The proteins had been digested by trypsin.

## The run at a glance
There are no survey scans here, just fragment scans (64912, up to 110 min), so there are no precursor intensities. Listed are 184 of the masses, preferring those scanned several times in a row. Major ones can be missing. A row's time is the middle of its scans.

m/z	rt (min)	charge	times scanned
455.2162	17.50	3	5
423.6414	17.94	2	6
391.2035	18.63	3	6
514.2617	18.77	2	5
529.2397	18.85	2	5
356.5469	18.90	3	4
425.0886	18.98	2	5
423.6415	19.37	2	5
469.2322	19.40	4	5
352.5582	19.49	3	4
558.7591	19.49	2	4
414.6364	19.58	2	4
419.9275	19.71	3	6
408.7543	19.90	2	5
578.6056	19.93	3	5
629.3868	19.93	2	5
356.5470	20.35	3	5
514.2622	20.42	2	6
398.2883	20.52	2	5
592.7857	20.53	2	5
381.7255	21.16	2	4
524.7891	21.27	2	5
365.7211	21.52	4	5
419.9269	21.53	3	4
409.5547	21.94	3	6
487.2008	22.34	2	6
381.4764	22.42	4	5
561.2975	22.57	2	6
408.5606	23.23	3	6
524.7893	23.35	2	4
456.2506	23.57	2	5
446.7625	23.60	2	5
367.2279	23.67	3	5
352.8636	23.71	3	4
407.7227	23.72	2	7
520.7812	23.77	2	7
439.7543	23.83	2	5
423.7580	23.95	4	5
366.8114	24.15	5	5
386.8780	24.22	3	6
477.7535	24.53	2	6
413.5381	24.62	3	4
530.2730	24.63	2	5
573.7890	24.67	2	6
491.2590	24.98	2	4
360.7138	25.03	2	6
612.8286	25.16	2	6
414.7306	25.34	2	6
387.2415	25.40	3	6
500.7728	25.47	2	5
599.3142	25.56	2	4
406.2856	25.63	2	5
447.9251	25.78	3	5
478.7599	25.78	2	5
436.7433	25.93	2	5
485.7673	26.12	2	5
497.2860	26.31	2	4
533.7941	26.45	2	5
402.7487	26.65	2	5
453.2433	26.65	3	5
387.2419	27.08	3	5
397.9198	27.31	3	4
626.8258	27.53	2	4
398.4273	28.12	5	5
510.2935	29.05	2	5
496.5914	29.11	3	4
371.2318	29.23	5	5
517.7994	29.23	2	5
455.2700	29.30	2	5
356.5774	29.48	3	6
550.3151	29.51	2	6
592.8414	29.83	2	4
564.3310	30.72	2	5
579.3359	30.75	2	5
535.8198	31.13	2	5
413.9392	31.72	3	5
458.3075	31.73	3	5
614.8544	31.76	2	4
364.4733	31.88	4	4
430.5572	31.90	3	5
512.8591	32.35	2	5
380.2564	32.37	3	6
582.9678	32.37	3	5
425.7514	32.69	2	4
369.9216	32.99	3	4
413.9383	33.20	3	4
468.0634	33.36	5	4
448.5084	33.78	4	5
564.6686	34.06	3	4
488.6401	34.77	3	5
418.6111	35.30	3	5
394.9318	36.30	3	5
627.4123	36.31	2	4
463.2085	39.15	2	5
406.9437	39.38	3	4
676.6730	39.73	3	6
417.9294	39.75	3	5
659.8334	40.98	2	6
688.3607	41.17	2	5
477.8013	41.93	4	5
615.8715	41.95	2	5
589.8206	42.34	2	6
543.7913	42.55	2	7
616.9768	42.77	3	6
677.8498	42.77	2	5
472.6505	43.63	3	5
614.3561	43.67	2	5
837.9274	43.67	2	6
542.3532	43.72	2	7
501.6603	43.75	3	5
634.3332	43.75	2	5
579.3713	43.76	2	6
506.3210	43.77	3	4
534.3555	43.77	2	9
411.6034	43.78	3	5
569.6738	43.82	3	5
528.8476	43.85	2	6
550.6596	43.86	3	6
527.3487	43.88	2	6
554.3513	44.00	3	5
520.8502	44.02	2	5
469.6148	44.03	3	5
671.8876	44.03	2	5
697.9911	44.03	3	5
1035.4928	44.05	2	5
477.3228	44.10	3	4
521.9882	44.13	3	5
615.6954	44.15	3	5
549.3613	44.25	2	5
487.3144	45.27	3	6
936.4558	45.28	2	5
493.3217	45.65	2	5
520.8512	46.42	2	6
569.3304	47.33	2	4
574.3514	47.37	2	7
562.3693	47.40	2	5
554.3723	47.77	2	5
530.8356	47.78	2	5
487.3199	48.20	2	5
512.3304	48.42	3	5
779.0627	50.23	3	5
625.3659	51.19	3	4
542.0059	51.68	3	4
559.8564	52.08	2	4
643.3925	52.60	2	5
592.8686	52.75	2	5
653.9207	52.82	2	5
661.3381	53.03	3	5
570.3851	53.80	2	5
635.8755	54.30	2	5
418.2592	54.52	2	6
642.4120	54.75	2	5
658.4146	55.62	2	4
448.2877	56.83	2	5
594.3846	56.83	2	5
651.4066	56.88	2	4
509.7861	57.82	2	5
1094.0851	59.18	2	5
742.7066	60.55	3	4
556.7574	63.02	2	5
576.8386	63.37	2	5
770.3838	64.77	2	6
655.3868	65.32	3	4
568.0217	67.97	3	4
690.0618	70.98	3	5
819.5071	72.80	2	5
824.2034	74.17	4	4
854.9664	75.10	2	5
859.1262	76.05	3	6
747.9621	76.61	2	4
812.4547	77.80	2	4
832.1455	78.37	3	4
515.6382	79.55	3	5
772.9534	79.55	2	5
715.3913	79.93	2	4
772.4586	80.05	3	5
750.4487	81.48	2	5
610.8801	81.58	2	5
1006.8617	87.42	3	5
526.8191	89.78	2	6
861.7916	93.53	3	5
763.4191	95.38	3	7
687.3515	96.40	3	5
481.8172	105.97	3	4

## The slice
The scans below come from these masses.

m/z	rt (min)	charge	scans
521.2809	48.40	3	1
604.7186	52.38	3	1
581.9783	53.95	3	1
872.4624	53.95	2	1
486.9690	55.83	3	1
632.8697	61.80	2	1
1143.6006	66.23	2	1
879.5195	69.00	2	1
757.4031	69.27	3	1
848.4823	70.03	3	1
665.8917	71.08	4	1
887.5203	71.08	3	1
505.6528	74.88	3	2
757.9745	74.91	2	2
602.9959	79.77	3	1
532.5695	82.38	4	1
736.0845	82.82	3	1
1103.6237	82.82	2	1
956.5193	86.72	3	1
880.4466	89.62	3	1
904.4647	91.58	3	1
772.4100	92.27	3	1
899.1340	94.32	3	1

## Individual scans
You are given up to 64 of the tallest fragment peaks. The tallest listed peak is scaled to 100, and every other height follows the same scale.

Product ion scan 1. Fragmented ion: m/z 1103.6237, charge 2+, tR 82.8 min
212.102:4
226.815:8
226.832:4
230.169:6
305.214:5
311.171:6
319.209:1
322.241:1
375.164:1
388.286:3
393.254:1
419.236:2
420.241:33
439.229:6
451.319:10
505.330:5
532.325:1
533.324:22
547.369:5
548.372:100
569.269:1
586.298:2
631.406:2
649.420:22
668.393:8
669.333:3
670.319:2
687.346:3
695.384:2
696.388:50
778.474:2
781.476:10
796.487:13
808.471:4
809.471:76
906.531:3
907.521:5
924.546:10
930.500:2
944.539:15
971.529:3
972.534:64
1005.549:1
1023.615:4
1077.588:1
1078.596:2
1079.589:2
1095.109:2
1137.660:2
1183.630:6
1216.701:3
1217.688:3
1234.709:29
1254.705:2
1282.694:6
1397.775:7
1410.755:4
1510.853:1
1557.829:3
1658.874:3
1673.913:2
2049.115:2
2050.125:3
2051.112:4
Best match: [TMTpro]-DIYLYPNVQFTPK[TMTpro] - 99%
Ion assignments: 451.32 (y1), 548.37 (y2), 649.42 (y3), 796.49 (y4), 924.55 (y5), 1023.62 (y6), 1137.66 (y7), 1234.71 (y8), 1397.78 (y9), 1510.85 (y10), 1673.91 (y11), 420.24 (b1), 533.32 (b2), 696.39 (b3), 809.47 (b4), 972.53 (b5), 1183.63 (b7), 1282.69 (b8), 1410.76 (b9), 1557.83 (b10), 1658.87 (b11), 631.41 (y3-H2O), 778.47 (y4-H2O), 906.53 (y5-H2O), 907.52 (y5-NH3), 1216.70 (y8-H2O), 1217.69 (y8-NH3), 505.33 (a2), 668.39 (a3), 781.48 (a4), 944.54 (a5), 1254.71 (a8), 1095.11 (prec-NH3²⁺), 212.10 (internal PN), 311.17 (internal PNV), 375.16 (internal YPN), 439.23 (internal PNVQ), 586.30 (internal PNVQF), 687.35 (internal PNVQFT), 305.21 (whole tag)

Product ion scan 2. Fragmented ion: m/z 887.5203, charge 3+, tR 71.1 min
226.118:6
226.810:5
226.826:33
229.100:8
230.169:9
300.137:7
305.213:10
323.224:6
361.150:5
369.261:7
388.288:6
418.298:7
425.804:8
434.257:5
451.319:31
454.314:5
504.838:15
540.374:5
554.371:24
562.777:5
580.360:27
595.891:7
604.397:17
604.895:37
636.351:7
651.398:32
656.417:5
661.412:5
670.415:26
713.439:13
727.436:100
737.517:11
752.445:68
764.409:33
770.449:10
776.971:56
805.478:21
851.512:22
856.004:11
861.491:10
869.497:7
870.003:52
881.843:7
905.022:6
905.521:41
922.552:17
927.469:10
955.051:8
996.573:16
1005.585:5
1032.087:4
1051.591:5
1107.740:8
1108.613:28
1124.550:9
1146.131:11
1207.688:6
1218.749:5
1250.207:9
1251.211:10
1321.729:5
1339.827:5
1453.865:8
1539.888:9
Best match: [TMTpro]-K[TMTpro]IGTVTMNVGEAVTAEK[TMTpro] - 99%
Ion assignments: 451.32 (y1), 580.36 (y2), 651.40 (y3), 752.45 (y4), 851.51 (y5), 922.55 (y6), 1051.59 (y7), 1108.61 (y8), 1207.69 (y9), 1321.73 (y10), 737.52 (b1), 369.26 (b1²⁺), 425.80 (b2²⁺), 454.31 (b3²⁺), 504.84 (b4²⁺), 1107.74 (b5), 554.37 (b5²⁺), 604.90 (b6²⁺), 1339.83 (b7), 670.42 (b7²⁺), 1453.87 (b8), 727.44 (b8²⁺), 776.97 (b9²⁺), 805.48 (b10²⁺), 870.00 (b11²⁺), 905.52 (b12²⁺), 955.05 (b13²⁺), 1005.59 (b14²⁺), 595.89 (b6-H2O²⁺), 661.41 (b7-H2O²⁺), 861.49 (b11-NH3²⁺), 996.57 (b14-H2O²⁺), 1032.09 (b15-H2O²⁺), 881.84 (prec-NH3³⁺), 305.21 (whole tag)

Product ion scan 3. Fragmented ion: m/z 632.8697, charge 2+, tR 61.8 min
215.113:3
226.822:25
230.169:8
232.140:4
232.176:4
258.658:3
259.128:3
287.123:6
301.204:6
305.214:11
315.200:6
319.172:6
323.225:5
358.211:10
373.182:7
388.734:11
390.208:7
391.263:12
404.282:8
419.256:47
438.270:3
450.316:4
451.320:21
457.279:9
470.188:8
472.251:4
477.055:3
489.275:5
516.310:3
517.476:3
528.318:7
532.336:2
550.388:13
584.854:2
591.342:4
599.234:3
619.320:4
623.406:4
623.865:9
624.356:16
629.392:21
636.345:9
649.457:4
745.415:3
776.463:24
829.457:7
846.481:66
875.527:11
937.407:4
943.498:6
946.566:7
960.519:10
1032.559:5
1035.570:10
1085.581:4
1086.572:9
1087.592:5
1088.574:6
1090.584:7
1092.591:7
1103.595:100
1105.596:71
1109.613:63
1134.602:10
Best match: [TMTpro]-NPLFVASGR - 99%
Ion assignments: 232.14 (y2), 319.17 (y3), 390.21 (y4), 489.28 (y5), 636.35 (y6), 846.48 (y8), 419.26 (b1), 516.31 (b2), 629.39 (b3), 776.46 (b4), 875.53 (b5), 946.57 (b6), 215.11 (y2-NH3), 373.18 (y4-NH3), 472.25 (y5-NH3), 619.32 (y6-NH3), 829.46 (y8-NH3), 391.26 (a1), 623.87 (prec-H2O²⁺), 624.36 (prec-NH3²⁺), 358.21 (internal PLF), 457.28 (internal PLFV), 528.32 (internal PLFVA), 305.21 (whole tag)

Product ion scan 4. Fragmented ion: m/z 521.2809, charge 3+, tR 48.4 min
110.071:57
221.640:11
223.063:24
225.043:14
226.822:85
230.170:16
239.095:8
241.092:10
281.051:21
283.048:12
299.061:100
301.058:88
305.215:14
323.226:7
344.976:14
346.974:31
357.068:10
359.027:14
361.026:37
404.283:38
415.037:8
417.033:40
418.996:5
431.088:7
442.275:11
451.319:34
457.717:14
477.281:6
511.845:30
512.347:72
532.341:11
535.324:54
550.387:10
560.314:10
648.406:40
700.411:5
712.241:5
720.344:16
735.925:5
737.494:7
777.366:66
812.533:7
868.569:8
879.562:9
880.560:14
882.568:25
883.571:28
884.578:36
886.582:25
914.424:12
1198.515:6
Best match: [TMTpro]-VMLHGC[Carbamidomethyl]TIGNR - 99%
Ion assignments: 560.31 (y5), 720.34 (y6), 777.37 (y7), 914.42 (y8), 457.72 (y8²⁺), 404.28 (b1), 535.32 (b2), 648.41 (b3), 110.07 (imm(H)), 305.22 (whole tag)

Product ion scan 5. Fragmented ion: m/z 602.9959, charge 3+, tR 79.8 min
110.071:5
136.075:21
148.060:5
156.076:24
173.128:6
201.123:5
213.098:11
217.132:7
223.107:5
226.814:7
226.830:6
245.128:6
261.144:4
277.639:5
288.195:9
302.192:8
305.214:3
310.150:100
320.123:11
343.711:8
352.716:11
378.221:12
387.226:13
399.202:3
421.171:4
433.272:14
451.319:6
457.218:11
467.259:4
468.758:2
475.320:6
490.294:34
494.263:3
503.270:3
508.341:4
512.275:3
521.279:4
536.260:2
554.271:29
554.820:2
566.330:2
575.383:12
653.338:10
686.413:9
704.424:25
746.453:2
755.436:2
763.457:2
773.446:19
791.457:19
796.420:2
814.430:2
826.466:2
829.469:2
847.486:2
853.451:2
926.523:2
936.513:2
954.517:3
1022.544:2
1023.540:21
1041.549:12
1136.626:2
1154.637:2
Best match: [TMTpro]-QGITSYSLVPFPGH - 99%
Ion assignments: 156.08 (y1), 213.10 (y2), 310.15 (y3), 457.22 (y4), 554.27 (y5), 277.64 (y5²⁺), 653.34 (y6), 853.45 (y8), 433.27 (b1), 490.29 (b2), 704.42 (b4), 791.46 (b5), 954.52 (b6), 1041.55 (b7), 1154.64 (b8), 686.41 (b4-H2O), 773.45 (b5-H2O), 936.51 (b6-H2O), 1023.54 (b7-H2O), 1136.63 (b8-H2O), 575.38 (a3), 763.46 (a5), 926.52 (a6), 173.13 (internal SL-CO), 201.12 (internal SL), 217.13 (internal PF-CO), 245.13 (internal PF), 399.20 (internal PFPG), 110.07 (imm(H)), 136.08 (imm(Y)), 305.21 (whole tag)

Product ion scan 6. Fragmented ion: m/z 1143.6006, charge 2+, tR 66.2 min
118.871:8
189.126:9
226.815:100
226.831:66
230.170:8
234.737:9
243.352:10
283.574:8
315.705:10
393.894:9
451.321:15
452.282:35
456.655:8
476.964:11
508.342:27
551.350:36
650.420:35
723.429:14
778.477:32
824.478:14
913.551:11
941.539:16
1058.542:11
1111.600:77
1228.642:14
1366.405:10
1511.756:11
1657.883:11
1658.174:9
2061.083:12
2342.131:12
Best match: [TMTpro]-FVVQYATDSM[Oxidation]TSQGK[TMTpro] - 99%
Ion assignments: 451.32 (y1), 508.34 (y2), 723.43 (y4), 824.48 (y5), 1058.54 (y7), 452.28 (b1), 551.35 (b2), 650.42 (b3), 778.48 (b4), 941.54 (b5), 1228.64 (b8), 913.55 (a5), 1111.60 (prec-CH4SO²⁺)

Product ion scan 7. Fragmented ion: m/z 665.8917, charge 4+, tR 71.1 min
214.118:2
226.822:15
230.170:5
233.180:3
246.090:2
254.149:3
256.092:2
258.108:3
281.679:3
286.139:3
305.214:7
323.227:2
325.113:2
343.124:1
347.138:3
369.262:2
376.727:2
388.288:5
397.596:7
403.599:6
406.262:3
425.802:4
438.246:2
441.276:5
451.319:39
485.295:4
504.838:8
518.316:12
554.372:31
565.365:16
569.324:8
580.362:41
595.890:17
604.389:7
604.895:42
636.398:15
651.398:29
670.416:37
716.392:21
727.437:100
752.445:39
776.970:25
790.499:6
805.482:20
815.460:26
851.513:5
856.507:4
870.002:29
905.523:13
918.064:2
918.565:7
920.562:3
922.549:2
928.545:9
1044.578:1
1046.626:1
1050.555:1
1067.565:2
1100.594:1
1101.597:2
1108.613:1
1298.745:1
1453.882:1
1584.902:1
Same neutral mass as scan 2, in a different charge state and at about the same time. The peaks in common include scan 2's b12²⁺, y1, y2, y3, y4, y5, y6 and y8.
Best match: [TMTpro]-K[TMTpro]IGTVTMNVGEAVTAEK[TMTpro] - 99%
Ion assignments: 451.32 (y1), 580.36 (y2), 651.40 (y3), 752.45 (y4), 376.73 (y4²⁺), 851.51 (y5), 922.55 (y6), 1108.61 (y8), 369.26 (b1²⁺), 425.80 (b2²⁺), 504.84 (b4²⁺), 554.37 (b5²⁺), 604.90 (b6²⁺), 670.42 (b7²⁺), 727.44 (b8²⁺), 776.97 (b9²⁺), 805.48 (b10²⁺), 870.00 (b11²⁺), 905.52 (b12²⁺), 281.68 (y2-H2O²⁺), 595.89 (b6-H2O²⁺), 214.12 (internal NV), 246.09 (internal MN), 258.11 (internal GEA), 286.14 (internal VGE), 347.14 (internal TMN), 305.21 (whole tag)

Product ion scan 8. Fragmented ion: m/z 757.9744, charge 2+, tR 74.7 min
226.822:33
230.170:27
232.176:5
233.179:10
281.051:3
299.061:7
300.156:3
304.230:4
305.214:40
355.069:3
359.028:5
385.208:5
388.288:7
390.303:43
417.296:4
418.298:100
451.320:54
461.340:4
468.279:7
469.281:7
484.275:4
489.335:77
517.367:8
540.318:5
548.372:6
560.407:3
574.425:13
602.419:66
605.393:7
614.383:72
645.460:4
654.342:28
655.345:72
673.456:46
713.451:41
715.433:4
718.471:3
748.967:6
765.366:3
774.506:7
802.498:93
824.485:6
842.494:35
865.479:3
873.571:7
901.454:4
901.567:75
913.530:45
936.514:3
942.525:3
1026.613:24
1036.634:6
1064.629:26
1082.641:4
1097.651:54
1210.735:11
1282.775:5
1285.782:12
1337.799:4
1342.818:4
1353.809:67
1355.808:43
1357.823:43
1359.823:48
Best match: [TMTpro]-IALAEVYK[TMTpro] - 99%
Ion assignments: 451.32 (y1), 614.38 (y2), 713.45 (y3), 842.49 (y4), 913.53 (y5), 1026.61 (y6), 1097.65 (y7), 418.30 (b1), 489.34 (b2), 602.42 (b3), 673.46 (b4), 802.50 (b5), 901.57 (b6), 1064.63 (b7), 824.49 (y4-H2O), 540.32 (y7-H2O²⁺), 390.30 (a1), 461.34 (a2), 574.43 (a3), 645.46 (a4), 774.51 (a5), 873.57 (a6), 1036.63 (a7), 748.97 (prec-H2O²⁺), 300.16 (internal AEV), 385.21 (internal ALAE), 305.21 (whole tag)

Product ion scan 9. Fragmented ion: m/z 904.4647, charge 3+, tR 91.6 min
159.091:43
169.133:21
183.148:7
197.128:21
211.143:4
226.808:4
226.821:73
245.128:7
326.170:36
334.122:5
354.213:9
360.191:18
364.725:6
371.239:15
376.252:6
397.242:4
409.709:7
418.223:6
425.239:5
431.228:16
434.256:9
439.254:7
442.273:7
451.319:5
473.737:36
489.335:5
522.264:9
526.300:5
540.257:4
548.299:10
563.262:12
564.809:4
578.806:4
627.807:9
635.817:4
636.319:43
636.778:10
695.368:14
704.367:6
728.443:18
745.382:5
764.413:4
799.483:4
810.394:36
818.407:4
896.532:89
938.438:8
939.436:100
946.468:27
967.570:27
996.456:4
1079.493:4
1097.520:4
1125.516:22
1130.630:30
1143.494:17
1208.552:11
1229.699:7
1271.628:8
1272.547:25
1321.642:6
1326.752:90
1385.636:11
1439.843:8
Best match: [TMTpro]-ENFDEWM[Oxidation]IPVYAPAPFIPVR - 99%
Ion assignments: 371.24 (y3), 728.44 (y6), 364.73 (y6²⁺), 799.48 (y7), 896.53 (y8), 967.57 (y9), 1130.63 (y10), 1229.70 (y11), 1326.75 (y12), 1439.84 (y13), 434.26 (b1), 548.30 (b2), 695.37 (b3), 810.39 (b4), 939.44 (b5), 1125.52 (b6), 1272.55 (b7), 1385.64 (b8), 354.21 (y3-NH3), 1208.55 (b7-CH4SO), 1321.64 (b8-CH4SO), 1097.52 (a6), 169.13 (internal PV-CO), 183.15 (internal IP-CO), 197.13 (internal PV), 211.14 (internal IP), 245.13 (internal PF), 334.12 (internal WM[Oxidation]), 360.19 (internal PVY), 431.23 (internal PVYA), 526.30 (internal PAPFI), 159.09 (imm(W))

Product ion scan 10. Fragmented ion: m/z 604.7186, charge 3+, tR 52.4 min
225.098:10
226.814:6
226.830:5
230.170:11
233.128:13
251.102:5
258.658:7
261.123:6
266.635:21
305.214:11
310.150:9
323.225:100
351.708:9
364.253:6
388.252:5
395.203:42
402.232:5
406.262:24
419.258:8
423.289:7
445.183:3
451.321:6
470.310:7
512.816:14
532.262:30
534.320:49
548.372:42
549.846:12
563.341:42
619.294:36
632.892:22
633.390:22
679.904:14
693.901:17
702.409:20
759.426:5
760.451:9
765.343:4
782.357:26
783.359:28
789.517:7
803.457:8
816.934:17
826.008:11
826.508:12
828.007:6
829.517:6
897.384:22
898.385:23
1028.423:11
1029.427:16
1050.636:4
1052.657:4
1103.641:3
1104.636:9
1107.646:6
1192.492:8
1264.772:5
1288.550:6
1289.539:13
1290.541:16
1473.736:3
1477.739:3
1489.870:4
Best match: [TMTpro]-TTK[TMTpro]LPDPK[TMTpro] - 70%
Ion assignments: 451.32 (y1), 548.37 (y2), 760.45 (y4), 406.26 (b1), 470.31 (b3²⁺), 1264.77 (b6), 632.89 (b6²⁺), 305.21 (whole tag), 633.39 (b6²⁺ isotope)

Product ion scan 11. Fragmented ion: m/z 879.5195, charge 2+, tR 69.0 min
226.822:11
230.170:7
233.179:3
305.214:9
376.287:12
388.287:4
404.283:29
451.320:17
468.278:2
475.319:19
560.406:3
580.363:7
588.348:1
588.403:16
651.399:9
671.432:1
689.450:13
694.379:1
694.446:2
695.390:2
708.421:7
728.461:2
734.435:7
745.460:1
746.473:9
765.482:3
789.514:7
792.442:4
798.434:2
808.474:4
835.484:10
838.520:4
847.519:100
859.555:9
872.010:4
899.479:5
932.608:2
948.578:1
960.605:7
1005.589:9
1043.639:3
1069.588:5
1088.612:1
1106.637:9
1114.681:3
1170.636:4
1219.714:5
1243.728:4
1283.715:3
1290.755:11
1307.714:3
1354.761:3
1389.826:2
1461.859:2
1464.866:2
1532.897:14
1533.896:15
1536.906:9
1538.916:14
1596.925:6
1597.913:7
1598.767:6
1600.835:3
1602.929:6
Best match: [TMTpro]-VALTGLTM[Oxidation]AEK[TMTpro] - 99%
Ion assignments: 451.32 (y1), 580.36 (y2), 651.40 (y3), 798.43 (y4), 899.48 (y5), 1069.59 (y7), 1170.64 (y8), 1283.72 (y9), 1354.76 (y10), 404.28 (b1), 475.32 (b2), 588.40 (b3), 689.45 (b4), 746.47 (b5), 859.56 (b6), 960.61 (b7), 1307.71 (b10), 734.44 (y4-CH4SO), 835.48 (y5-CH4SO), 1005.59 (y7-CH4SO), 1106.64 (y8-CH4SO), 1219.71 (y9-CH4SO), 1290.76 (y10-CH4SO), 728.46 (b5-H2O), 1043.64 (b8-CH4SO), 1114.68 (b9-CH4SO), 1243.73 (b10-CH4SO), 376.29 (a1), 560.41 (a3), 932.61 (a7), 847.52 (prec-CH4SO²⁺), 305.21 (whole tag)

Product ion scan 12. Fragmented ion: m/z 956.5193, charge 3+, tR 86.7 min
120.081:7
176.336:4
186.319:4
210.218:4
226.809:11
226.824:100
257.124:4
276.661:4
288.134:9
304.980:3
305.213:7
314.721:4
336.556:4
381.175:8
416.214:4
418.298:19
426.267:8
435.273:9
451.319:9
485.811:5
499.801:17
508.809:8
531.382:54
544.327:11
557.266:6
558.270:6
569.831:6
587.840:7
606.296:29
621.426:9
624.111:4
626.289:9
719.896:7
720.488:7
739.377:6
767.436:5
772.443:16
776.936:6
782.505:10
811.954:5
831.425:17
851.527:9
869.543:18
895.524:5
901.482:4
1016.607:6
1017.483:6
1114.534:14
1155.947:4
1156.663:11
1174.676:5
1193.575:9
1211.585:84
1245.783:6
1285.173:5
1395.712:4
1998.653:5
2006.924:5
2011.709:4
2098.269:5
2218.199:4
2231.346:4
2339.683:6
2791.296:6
Best match: [TMTpro]-ILPPGSFASIGQALPPGEPLSTEER - 90%
Ion assignments: 831.43 (y7), 416.21 (y7²⁺), 1017.48 (y9), 1114.53 (y10), 1211.59 (y11), 606.30 (y11²⁺), 1395.71 (y13), 418.30 (b1), 531.38 (b2), 782.51 (b5), 869.54 (b6), 1016.61 (b7), 1174.68 (b9), 1193.58 (y11-H2O), 851.53 (b6-H2O), 1156.66 (b9-H2O), 257.12 (internal GQA), 381.18 (internal PPGE), 120.08 (imm(F)), 305.21 (whole tag)

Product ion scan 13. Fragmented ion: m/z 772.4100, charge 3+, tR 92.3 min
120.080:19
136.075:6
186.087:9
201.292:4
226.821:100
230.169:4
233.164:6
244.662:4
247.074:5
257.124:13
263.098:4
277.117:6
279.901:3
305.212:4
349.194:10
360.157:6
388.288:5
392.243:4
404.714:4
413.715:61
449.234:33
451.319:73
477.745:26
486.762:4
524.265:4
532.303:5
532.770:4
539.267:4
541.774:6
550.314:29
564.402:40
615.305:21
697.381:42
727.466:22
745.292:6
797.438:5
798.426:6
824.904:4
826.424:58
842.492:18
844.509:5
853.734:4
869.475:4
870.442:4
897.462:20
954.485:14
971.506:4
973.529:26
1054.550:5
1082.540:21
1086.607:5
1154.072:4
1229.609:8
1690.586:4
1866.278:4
Best match: [TMTpro]-SSAFEAGQFIMDYLK[TMTpro] - 99%
Ion assignments: 451.32 (y1), 564.40 (y2), 727.47 (y3), 842.49 (y4), 973.53 (y5), 1086.61 (y6), 392.24 (b1), 550.31 (b3), 697.38 (b4), 826.42 (b5), 897.46 (b6), 954.49 (b7), 1082.54 (b8), 1229.61 (b9), 532.30 (b3-H2O), 798.43 (a5), 1054.55 (a8), 186.09 (internal GQ), 247.07 (internal MD), 257.12 (internal AGQ), 277.12 (internal FE), 360.16 (internal IMD), 120.08 (imm(F)), 136.08 (imm(Y)), 305.21 (whole tag)

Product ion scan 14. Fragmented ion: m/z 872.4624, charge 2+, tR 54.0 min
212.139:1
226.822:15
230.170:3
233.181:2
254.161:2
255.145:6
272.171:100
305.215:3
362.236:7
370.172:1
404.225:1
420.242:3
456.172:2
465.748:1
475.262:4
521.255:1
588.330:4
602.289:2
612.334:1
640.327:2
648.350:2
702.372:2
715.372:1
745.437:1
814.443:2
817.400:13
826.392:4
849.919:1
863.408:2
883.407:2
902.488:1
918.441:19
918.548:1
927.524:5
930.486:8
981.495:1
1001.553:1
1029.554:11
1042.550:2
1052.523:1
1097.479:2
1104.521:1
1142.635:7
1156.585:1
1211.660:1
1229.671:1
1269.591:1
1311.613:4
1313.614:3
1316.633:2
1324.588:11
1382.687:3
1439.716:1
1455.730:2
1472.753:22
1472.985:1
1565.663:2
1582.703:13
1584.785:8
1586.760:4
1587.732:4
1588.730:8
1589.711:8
Best match: [TMTpro]-GPENDIVLSQDPR - 99%
Ion assignments: 272.17 (y2), 602.29 (y5), 715.37 (y6), 814.44 (y7), 927.52 (y8), 1042.55 (y9), 1156.59 (y10), 1382.69 (y12), 362.24 (b1), 588.33 (b3), 702.37 (b4), 817.40 (b5), 930.49 (b6), 1029.55 (b7), 1142.64 (b8), 1229.67 (b9), 1472.75 (b11), 254.16 (y2-H2O), 255.15 (y2-NH3), 370.17 (y3-NH3), 1211.66 (b9-H2O), 1455.73 (b11-NH3), 902.49 (a6), 1001.55 (a7), 456.17 (internal PEND), 305.22 (whole tag)

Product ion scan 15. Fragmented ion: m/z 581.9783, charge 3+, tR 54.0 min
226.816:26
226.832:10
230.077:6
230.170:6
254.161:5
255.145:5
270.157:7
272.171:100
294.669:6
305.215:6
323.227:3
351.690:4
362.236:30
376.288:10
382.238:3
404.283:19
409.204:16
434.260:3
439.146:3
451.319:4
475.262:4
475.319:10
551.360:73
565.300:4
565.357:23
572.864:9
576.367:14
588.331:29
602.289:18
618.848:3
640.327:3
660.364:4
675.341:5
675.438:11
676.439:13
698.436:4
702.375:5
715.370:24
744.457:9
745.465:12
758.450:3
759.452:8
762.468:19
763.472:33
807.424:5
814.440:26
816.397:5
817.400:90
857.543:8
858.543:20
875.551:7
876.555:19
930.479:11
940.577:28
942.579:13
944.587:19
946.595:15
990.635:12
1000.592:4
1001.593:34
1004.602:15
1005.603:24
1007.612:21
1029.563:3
Same neutral mass as scan 14, in a different charge state and at about the same time. Recurring here: scan 14's b3, b4, b5, b6, y2, y5, y6 and y7.
Best match: [TMTpro]-GPENDIVLSQDPR - 99%
Ion assignments: 272.17 (y2), 602.29 (y5), 715.37 (y6), 814.44 (y7), 362.24 (b1), 588.33 (b3), 702.38 (b4), 817.40 (b5), 930.48 (b6), 254.16 (y2-H2O), 255.15 (y2-NH3), 305.22 (whole tag)

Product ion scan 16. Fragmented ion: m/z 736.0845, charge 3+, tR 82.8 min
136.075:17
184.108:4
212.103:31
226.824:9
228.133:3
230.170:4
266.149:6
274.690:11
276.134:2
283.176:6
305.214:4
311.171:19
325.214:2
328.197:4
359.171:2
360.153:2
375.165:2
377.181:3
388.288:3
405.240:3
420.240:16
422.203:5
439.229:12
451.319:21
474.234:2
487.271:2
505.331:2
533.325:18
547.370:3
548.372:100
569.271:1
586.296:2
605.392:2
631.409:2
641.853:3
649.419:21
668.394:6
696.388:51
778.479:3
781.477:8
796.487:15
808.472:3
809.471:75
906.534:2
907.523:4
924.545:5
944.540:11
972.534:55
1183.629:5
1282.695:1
Same neutral mass as scan 1, at another charge and at about the same time. Recurring here: that scan's b5, b7, b8, y1, y2, y3, y4 and y5.
Best match: [TMTpro]-DIYLYPNVQFTPK[TMTpro] - 99%
Ion assignments: 451.32 (y1), 548.37 (y2), 274.69 (y2²⁺), 649.42 (y3), 325.21 (y3²⁺), 796.49 (y4), 924.55 (y5), 420.24 (b1), 533.33 (b2), 696.39 (b3), 809.47 (b4), 972.53 (b5), 1183.63 (b7), 1282.70 (b8), 631.41 (y3-H2O), 778.48 (y4-H2O), 906.53 (y5-H2O), 907.52 (y5-NH3), 505.33 (a2), 668.39 (a3), 781.48 (a4), 944.54 (a5), 184.11 (internal PN-CO), 212.10 (internal PN), 228.13 (internal VQ), 276.13 (internal QF), 311.17 (internal PNV), 359.17 (internal QFT-H2O), 375.17 (internal YPN), 377.18 (internal QFT), 439.23 (internal PNVQ), 474.23 (internal YPNV), 586.30 (internal PNVQF), 136.08 (imm(Y)), 305.21 (whole tag)

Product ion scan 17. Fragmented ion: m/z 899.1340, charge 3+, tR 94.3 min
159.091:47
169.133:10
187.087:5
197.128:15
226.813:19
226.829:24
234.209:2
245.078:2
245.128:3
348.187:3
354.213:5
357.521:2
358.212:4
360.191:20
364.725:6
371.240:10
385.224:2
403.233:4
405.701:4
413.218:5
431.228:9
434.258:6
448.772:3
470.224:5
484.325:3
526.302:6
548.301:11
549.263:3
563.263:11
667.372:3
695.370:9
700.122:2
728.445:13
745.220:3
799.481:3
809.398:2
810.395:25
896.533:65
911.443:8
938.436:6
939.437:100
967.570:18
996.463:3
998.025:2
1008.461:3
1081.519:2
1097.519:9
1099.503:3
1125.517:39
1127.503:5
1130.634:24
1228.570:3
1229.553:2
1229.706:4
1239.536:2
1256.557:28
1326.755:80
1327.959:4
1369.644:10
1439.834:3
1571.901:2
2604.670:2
Against scan 9, this peptide measures about 15.99 Da lighter. The peaks in common include scan 9's y6²⁺, y7, y8, y9, y10, y11, y12 and y13. Moved by the same mass: that scan's b7 to 1256.56, b8 to 1369.64.
Best match: [TMTpro]-ENFDEWMIPVYAPAPFIPVR - 99%
Ion assignments: 371.24 (y3), 484.33 (y4), 728.45 (y6), 364.73 (y6²⁺), 799.48 (y7), 896.53 (y8), 448.77 (y8²⁺), 967.57 (y9), 1130.63 (y10), 1229.71 (y11), 1326.76 (y12), 1439.83 (y13), 434.26 (b1), 548.30 (b2), 695.37 (b3), 810.40 (b4), 939.44 (b5), 1125.52 (b6), 1256.56 (b7), 1369.64 (b8), 354.21 (y3-NH3), 1239.54 (b7-NH3), 667.37 (a3), 911.44 (a5), 1097.52 (a6), 1228.57 (a7), 169.13 (internal PV-CO), 197.13 (internal PV), 245.08 (internal DE), 245.13 (internal PF), 358.21 (internal PFI), 360.19 (internal PVY), 413.22 (internal PAPF), 431.23 (internal PVYA), 526.30 (internal PAPFI), 159.09 (imm(W))

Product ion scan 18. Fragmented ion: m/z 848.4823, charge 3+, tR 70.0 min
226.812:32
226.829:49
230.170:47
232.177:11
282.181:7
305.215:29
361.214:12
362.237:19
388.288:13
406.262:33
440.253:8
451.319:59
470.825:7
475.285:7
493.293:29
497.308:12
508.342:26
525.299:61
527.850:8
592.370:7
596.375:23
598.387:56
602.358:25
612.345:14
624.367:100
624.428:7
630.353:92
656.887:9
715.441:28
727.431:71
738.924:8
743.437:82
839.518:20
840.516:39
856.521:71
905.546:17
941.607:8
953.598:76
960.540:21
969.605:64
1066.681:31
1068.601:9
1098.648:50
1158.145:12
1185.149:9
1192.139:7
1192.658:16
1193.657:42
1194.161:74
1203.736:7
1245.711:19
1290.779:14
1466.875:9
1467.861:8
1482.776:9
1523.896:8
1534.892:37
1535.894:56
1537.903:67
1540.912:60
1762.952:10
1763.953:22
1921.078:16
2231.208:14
Best match: [TMTpro]-GYVPLAYYEENK[TMTpro]GK[TMTpro] - 99%
Ion assignments: 451.32 (y1), 508.34 (y2), 470.83 (y3²⁺), 527.85 (y4²⁺), 592.37 (y5²⁺), 656.89 (y6²⁺), 960.54 (y11²⁺), 362.24 (b1), 525.30 (b2), 624.37 (b3), 905.55 (b6), 1068.60 (b7), 497.31 (a2), 596.38 (a3), 305.22 (whole tag)

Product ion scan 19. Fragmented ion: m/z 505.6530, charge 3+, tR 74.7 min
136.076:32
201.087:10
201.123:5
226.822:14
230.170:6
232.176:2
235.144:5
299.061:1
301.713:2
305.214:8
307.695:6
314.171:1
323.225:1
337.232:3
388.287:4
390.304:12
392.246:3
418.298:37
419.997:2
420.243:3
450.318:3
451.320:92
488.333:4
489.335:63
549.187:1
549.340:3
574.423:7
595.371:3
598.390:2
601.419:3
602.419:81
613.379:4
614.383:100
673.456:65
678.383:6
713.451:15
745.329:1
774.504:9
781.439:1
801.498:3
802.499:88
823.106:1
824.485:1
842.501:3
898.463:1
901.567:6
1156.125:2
The same neutral mass as scan 8, at another charge and at about the same time. Shared peaks include that scan's b3, b4, b5, b6, y1, y2, y3 and y4.
Best match: [TMTpro]-IALAEVYK[TMTpro] - 99%
Ion assignments: 451.32 (y1), 614.38 (y2), 307.70 (y2²⁺), 713.45 (y3), 842.50 (y4), 418.30 (b1), 489.34 (b2), 602.42 (b3), 673.46 (b4), 802.50 (b5), 901.57 (b6), 824.49 (y4-H2O), 390.30 (a1), 574.42 (a3), 774.50 (a5), 201.09 (internal AE), 314.17 (internal LAE), 136.08 (imm(Y)), 305.21 (whole tag)

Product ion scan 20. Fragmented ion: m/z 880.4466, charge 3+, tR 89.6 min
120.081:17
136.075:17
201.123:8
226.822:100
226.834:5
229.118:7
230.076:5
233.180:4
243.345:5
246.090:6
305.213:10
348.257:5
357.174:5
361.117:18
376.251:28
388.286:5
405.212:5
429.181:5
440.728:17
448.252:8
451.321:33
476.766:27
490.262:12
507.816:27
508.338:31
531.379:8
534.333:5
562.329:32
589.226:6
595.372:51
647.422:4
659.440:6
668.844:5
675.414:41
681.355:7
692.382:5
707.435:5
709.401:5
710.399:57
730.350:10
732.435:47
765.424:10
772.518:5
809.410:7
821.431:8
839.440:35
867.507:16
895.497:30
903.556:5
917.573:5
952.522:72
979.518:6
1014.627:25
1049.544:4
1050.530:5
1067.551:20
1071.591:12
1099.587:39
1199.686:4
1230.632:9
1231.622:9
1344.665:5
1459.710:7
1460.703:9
Best match: [TMTpro]-AWLGYGFMNDIDLEDSGK[TMTpro] - 99%
Ion assignments: 451.32 (y1), 508.34 (y2), 595.37 (y3), 710.40 (y4), 839.44 (y5), 476.77 (y6²⁺), 1067.55 (y7), 376.25 (b1), 562.33 (b2), 675.41 (b3), 732.44 (b4), 895.50 (b5), 952.52 (b6), 1099.59 (b7), 1230.63 (b8), 1344.67 (b9), 692.38 (y4-H2O), 821.43 (y5-H2O), 1049.54 (y7-H2O), 1050.53 (y7-NH3), 348.26 (a1), 534.33 (a2), 647.42 (a3), 867.51 (a5), 1071.59 (a7), 201.12 (internal DI-CO), 229.12 (internal DI), 230.08 (internal ND), 246.09 (internal MN), 361.12 (internal MND), 120.08 (imm(F)), 136.08 (imm(Y)), 305.21 (whole tag)

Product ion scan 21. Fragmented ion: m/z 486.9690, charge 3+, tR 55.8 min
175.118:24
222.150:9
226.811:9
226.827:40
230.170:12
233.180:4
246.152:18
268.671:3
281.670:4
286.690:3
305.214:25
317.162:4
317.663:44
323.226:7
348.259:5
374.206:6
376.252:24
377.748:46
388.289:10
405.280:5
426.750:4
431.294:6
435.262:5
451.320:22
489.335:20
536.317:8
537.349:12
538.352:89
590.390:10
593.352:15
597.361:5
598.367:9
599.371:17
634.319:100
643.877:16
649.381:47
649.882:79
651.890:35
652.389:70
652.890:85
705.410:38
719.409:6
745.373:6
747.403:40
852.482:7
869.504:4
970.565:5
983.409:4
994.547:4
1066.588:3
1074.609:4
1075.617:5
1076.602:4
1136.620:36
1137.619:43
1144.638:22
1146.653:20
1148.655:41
Best match: [TMTpro]-ALTDFK[TMTpro]R - 99%
Ion assignments: 175.12 (y1), 377.75 (y3²⁺), 435.26 (y4²⁺), 970.57 (y5), 376.25 (b1), 489.34 (b2), 705.41 (b4), 852.48 (b5), 426.75 (y4-NH3²⁺), 348.26 (a1), 305.21 (whole tag)

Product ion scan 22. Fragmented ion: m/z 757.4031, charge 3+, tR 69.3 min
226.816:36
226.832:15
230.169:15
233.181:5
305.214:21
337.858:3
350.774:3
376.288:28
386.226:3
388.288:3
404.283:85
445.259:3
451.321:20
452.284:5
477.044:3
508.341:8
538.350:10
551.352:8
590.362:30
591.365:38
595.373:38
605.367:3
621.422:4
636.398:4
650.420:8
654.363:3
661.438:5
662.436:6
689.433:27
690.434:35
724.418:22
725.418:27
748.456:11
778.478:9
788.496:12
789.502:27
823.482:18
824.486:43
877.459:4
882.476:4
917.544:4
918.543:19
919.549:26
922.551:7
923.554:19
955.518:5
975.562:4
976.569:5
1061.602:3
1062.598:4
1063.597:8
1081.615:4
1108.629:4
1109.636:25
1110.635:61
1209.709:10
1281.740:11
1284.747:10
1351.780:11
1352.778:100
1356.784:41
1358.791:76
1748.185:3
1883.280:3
Against scan 6, this peptide measures about 16.00 Da lighter. Recurring here: that scan's b1, b2, b3, b4, y1, y2 and y5.
Best match: [TMTpro]-FVVQYATDSMTSQGK[TMTpro] - 90%
Ion assignments: 451.32 (y1), 508.34 (y2), 636.40 (y3), 824.49 (y5), 955.52 (y6), 452.28 (b1), 551.35 (b2), 650.42 (b3), 778.48 (b4), 305.21 (whole tag)
Probably co-isolated: [TMTpro]-VWVVEGSK[TMTpro] (2+), giving 538.35 (y2), 590.36 (b2), 595.37 (y3), 689.43 (b3), 724.42 (y4), 788.50 (b4), 823.48 (y5), 917.54 (b5), 922.55 (y6), 1061.60 (b7), 1108.63 (y7)

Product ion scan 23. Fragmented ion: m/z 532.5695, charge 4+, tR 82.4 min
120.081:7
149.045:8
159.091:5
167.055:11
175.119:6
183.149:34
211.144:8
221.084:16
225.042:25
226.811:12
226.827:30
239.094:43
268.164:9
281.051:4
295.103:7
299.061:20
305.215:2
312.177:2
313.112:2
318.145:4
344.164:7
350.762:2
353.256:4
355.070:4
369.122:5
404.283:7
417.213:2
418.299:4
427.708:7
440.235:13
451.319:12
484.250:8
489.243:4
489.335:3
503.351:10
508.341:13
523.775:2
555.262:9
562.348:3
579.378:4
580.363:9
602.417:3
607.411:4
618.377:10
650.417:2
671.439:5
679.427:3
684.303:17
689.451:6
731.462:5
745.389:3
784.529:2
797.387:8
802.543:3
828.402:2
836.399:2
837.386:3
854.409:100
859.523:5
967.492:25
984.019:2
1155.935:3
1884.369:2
Best match: [TMTpro]-VVVSLPYGVTEVEK[TMTpro] - 90%
Ion assignments: 451.32 (y1), 580.36 (y2), 679.43 (y3), 404.28 (b1), 503.35 (b2), 602.42 (b3), 689.45 (b4), 802.54 (b5), 562.35 (y2-H2O), 671.44 (b4-H2O), 784.53 (b5-H2O), 305.22 (whole tag)

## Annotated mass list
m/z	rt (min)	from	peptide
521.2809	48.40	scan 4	[TMTpro]-VMLHGC[Carbamidomethyl]TIGNR
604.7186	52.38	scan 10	[TMTpro]-TTK[TMTpro]LPDPK[TMTpro] (uncertain)
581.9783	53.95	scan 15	[TMTpro]-GPENDIVLSQDPR
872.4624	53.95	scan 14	[TMTpro]-GPENDIVLSQDPR
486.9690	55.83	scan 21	[TMTpro]-ALTDFK[TMTpro]R
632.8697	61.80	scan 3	[TMTpro]-NPLFVASGR
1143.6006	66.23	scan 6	[TMTpro]-FVVQYATDSM[Oxidation]TSQGK[TMTpro]
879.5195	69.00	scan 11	[TMTpro]-VALTGLTM[Oxidation]AEK[TMTpro]
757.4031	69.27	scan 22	[TMTpro]-FVVQYATDSMTSQGK[TMTpro]
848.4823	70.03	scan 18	[TMTpro]-GYVPLAYYEENK[TMTpro]GK[TMTpro]
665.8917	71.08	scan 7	[TMTpro]-K[TMTpro]IGTVTMNVGEAVTAEK[TMTpro]
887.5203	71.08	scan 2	[TMTpro]-K[TMTpro]IGTVTMNVGEAVTAEK[TMTpro]
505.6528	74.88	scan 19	[TMTpro]-IALAEVYK[TMTpro]
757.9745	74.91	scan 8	[TMTpro]-IALAEVYK[TMTpro]
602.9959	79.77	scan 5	[TMTpro]-QGITSYSLVPFPGH
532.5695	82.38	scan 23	[TMTpro]-VVVSLPYGVTEVEK[TMTpro]
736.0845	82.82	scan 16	[TMTpro]-DIYLYPNVQFTPK[TMTpro]
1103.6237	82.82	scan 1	[TMTpro]-DIYLYPNVQFTPK[TMTpro]
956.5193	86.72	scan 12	[TMTpro]-ILPPGSFASIGQALPPGEPLSTEER
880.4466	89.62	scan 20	[TMTpro]-AWLGYGFMNDIDLEDSGK[TMTpro]
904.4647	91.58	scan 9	[TMTpro]-ENFDEWM[Oxidation]IPVYAPAPFIPVR
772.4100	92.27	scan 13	[TMTpro]-SSAFEAGQFIMDYLK[TMTpro]
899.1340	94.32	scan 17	[TMTpro]-ENFDEWMIPVYAPAPFIPVR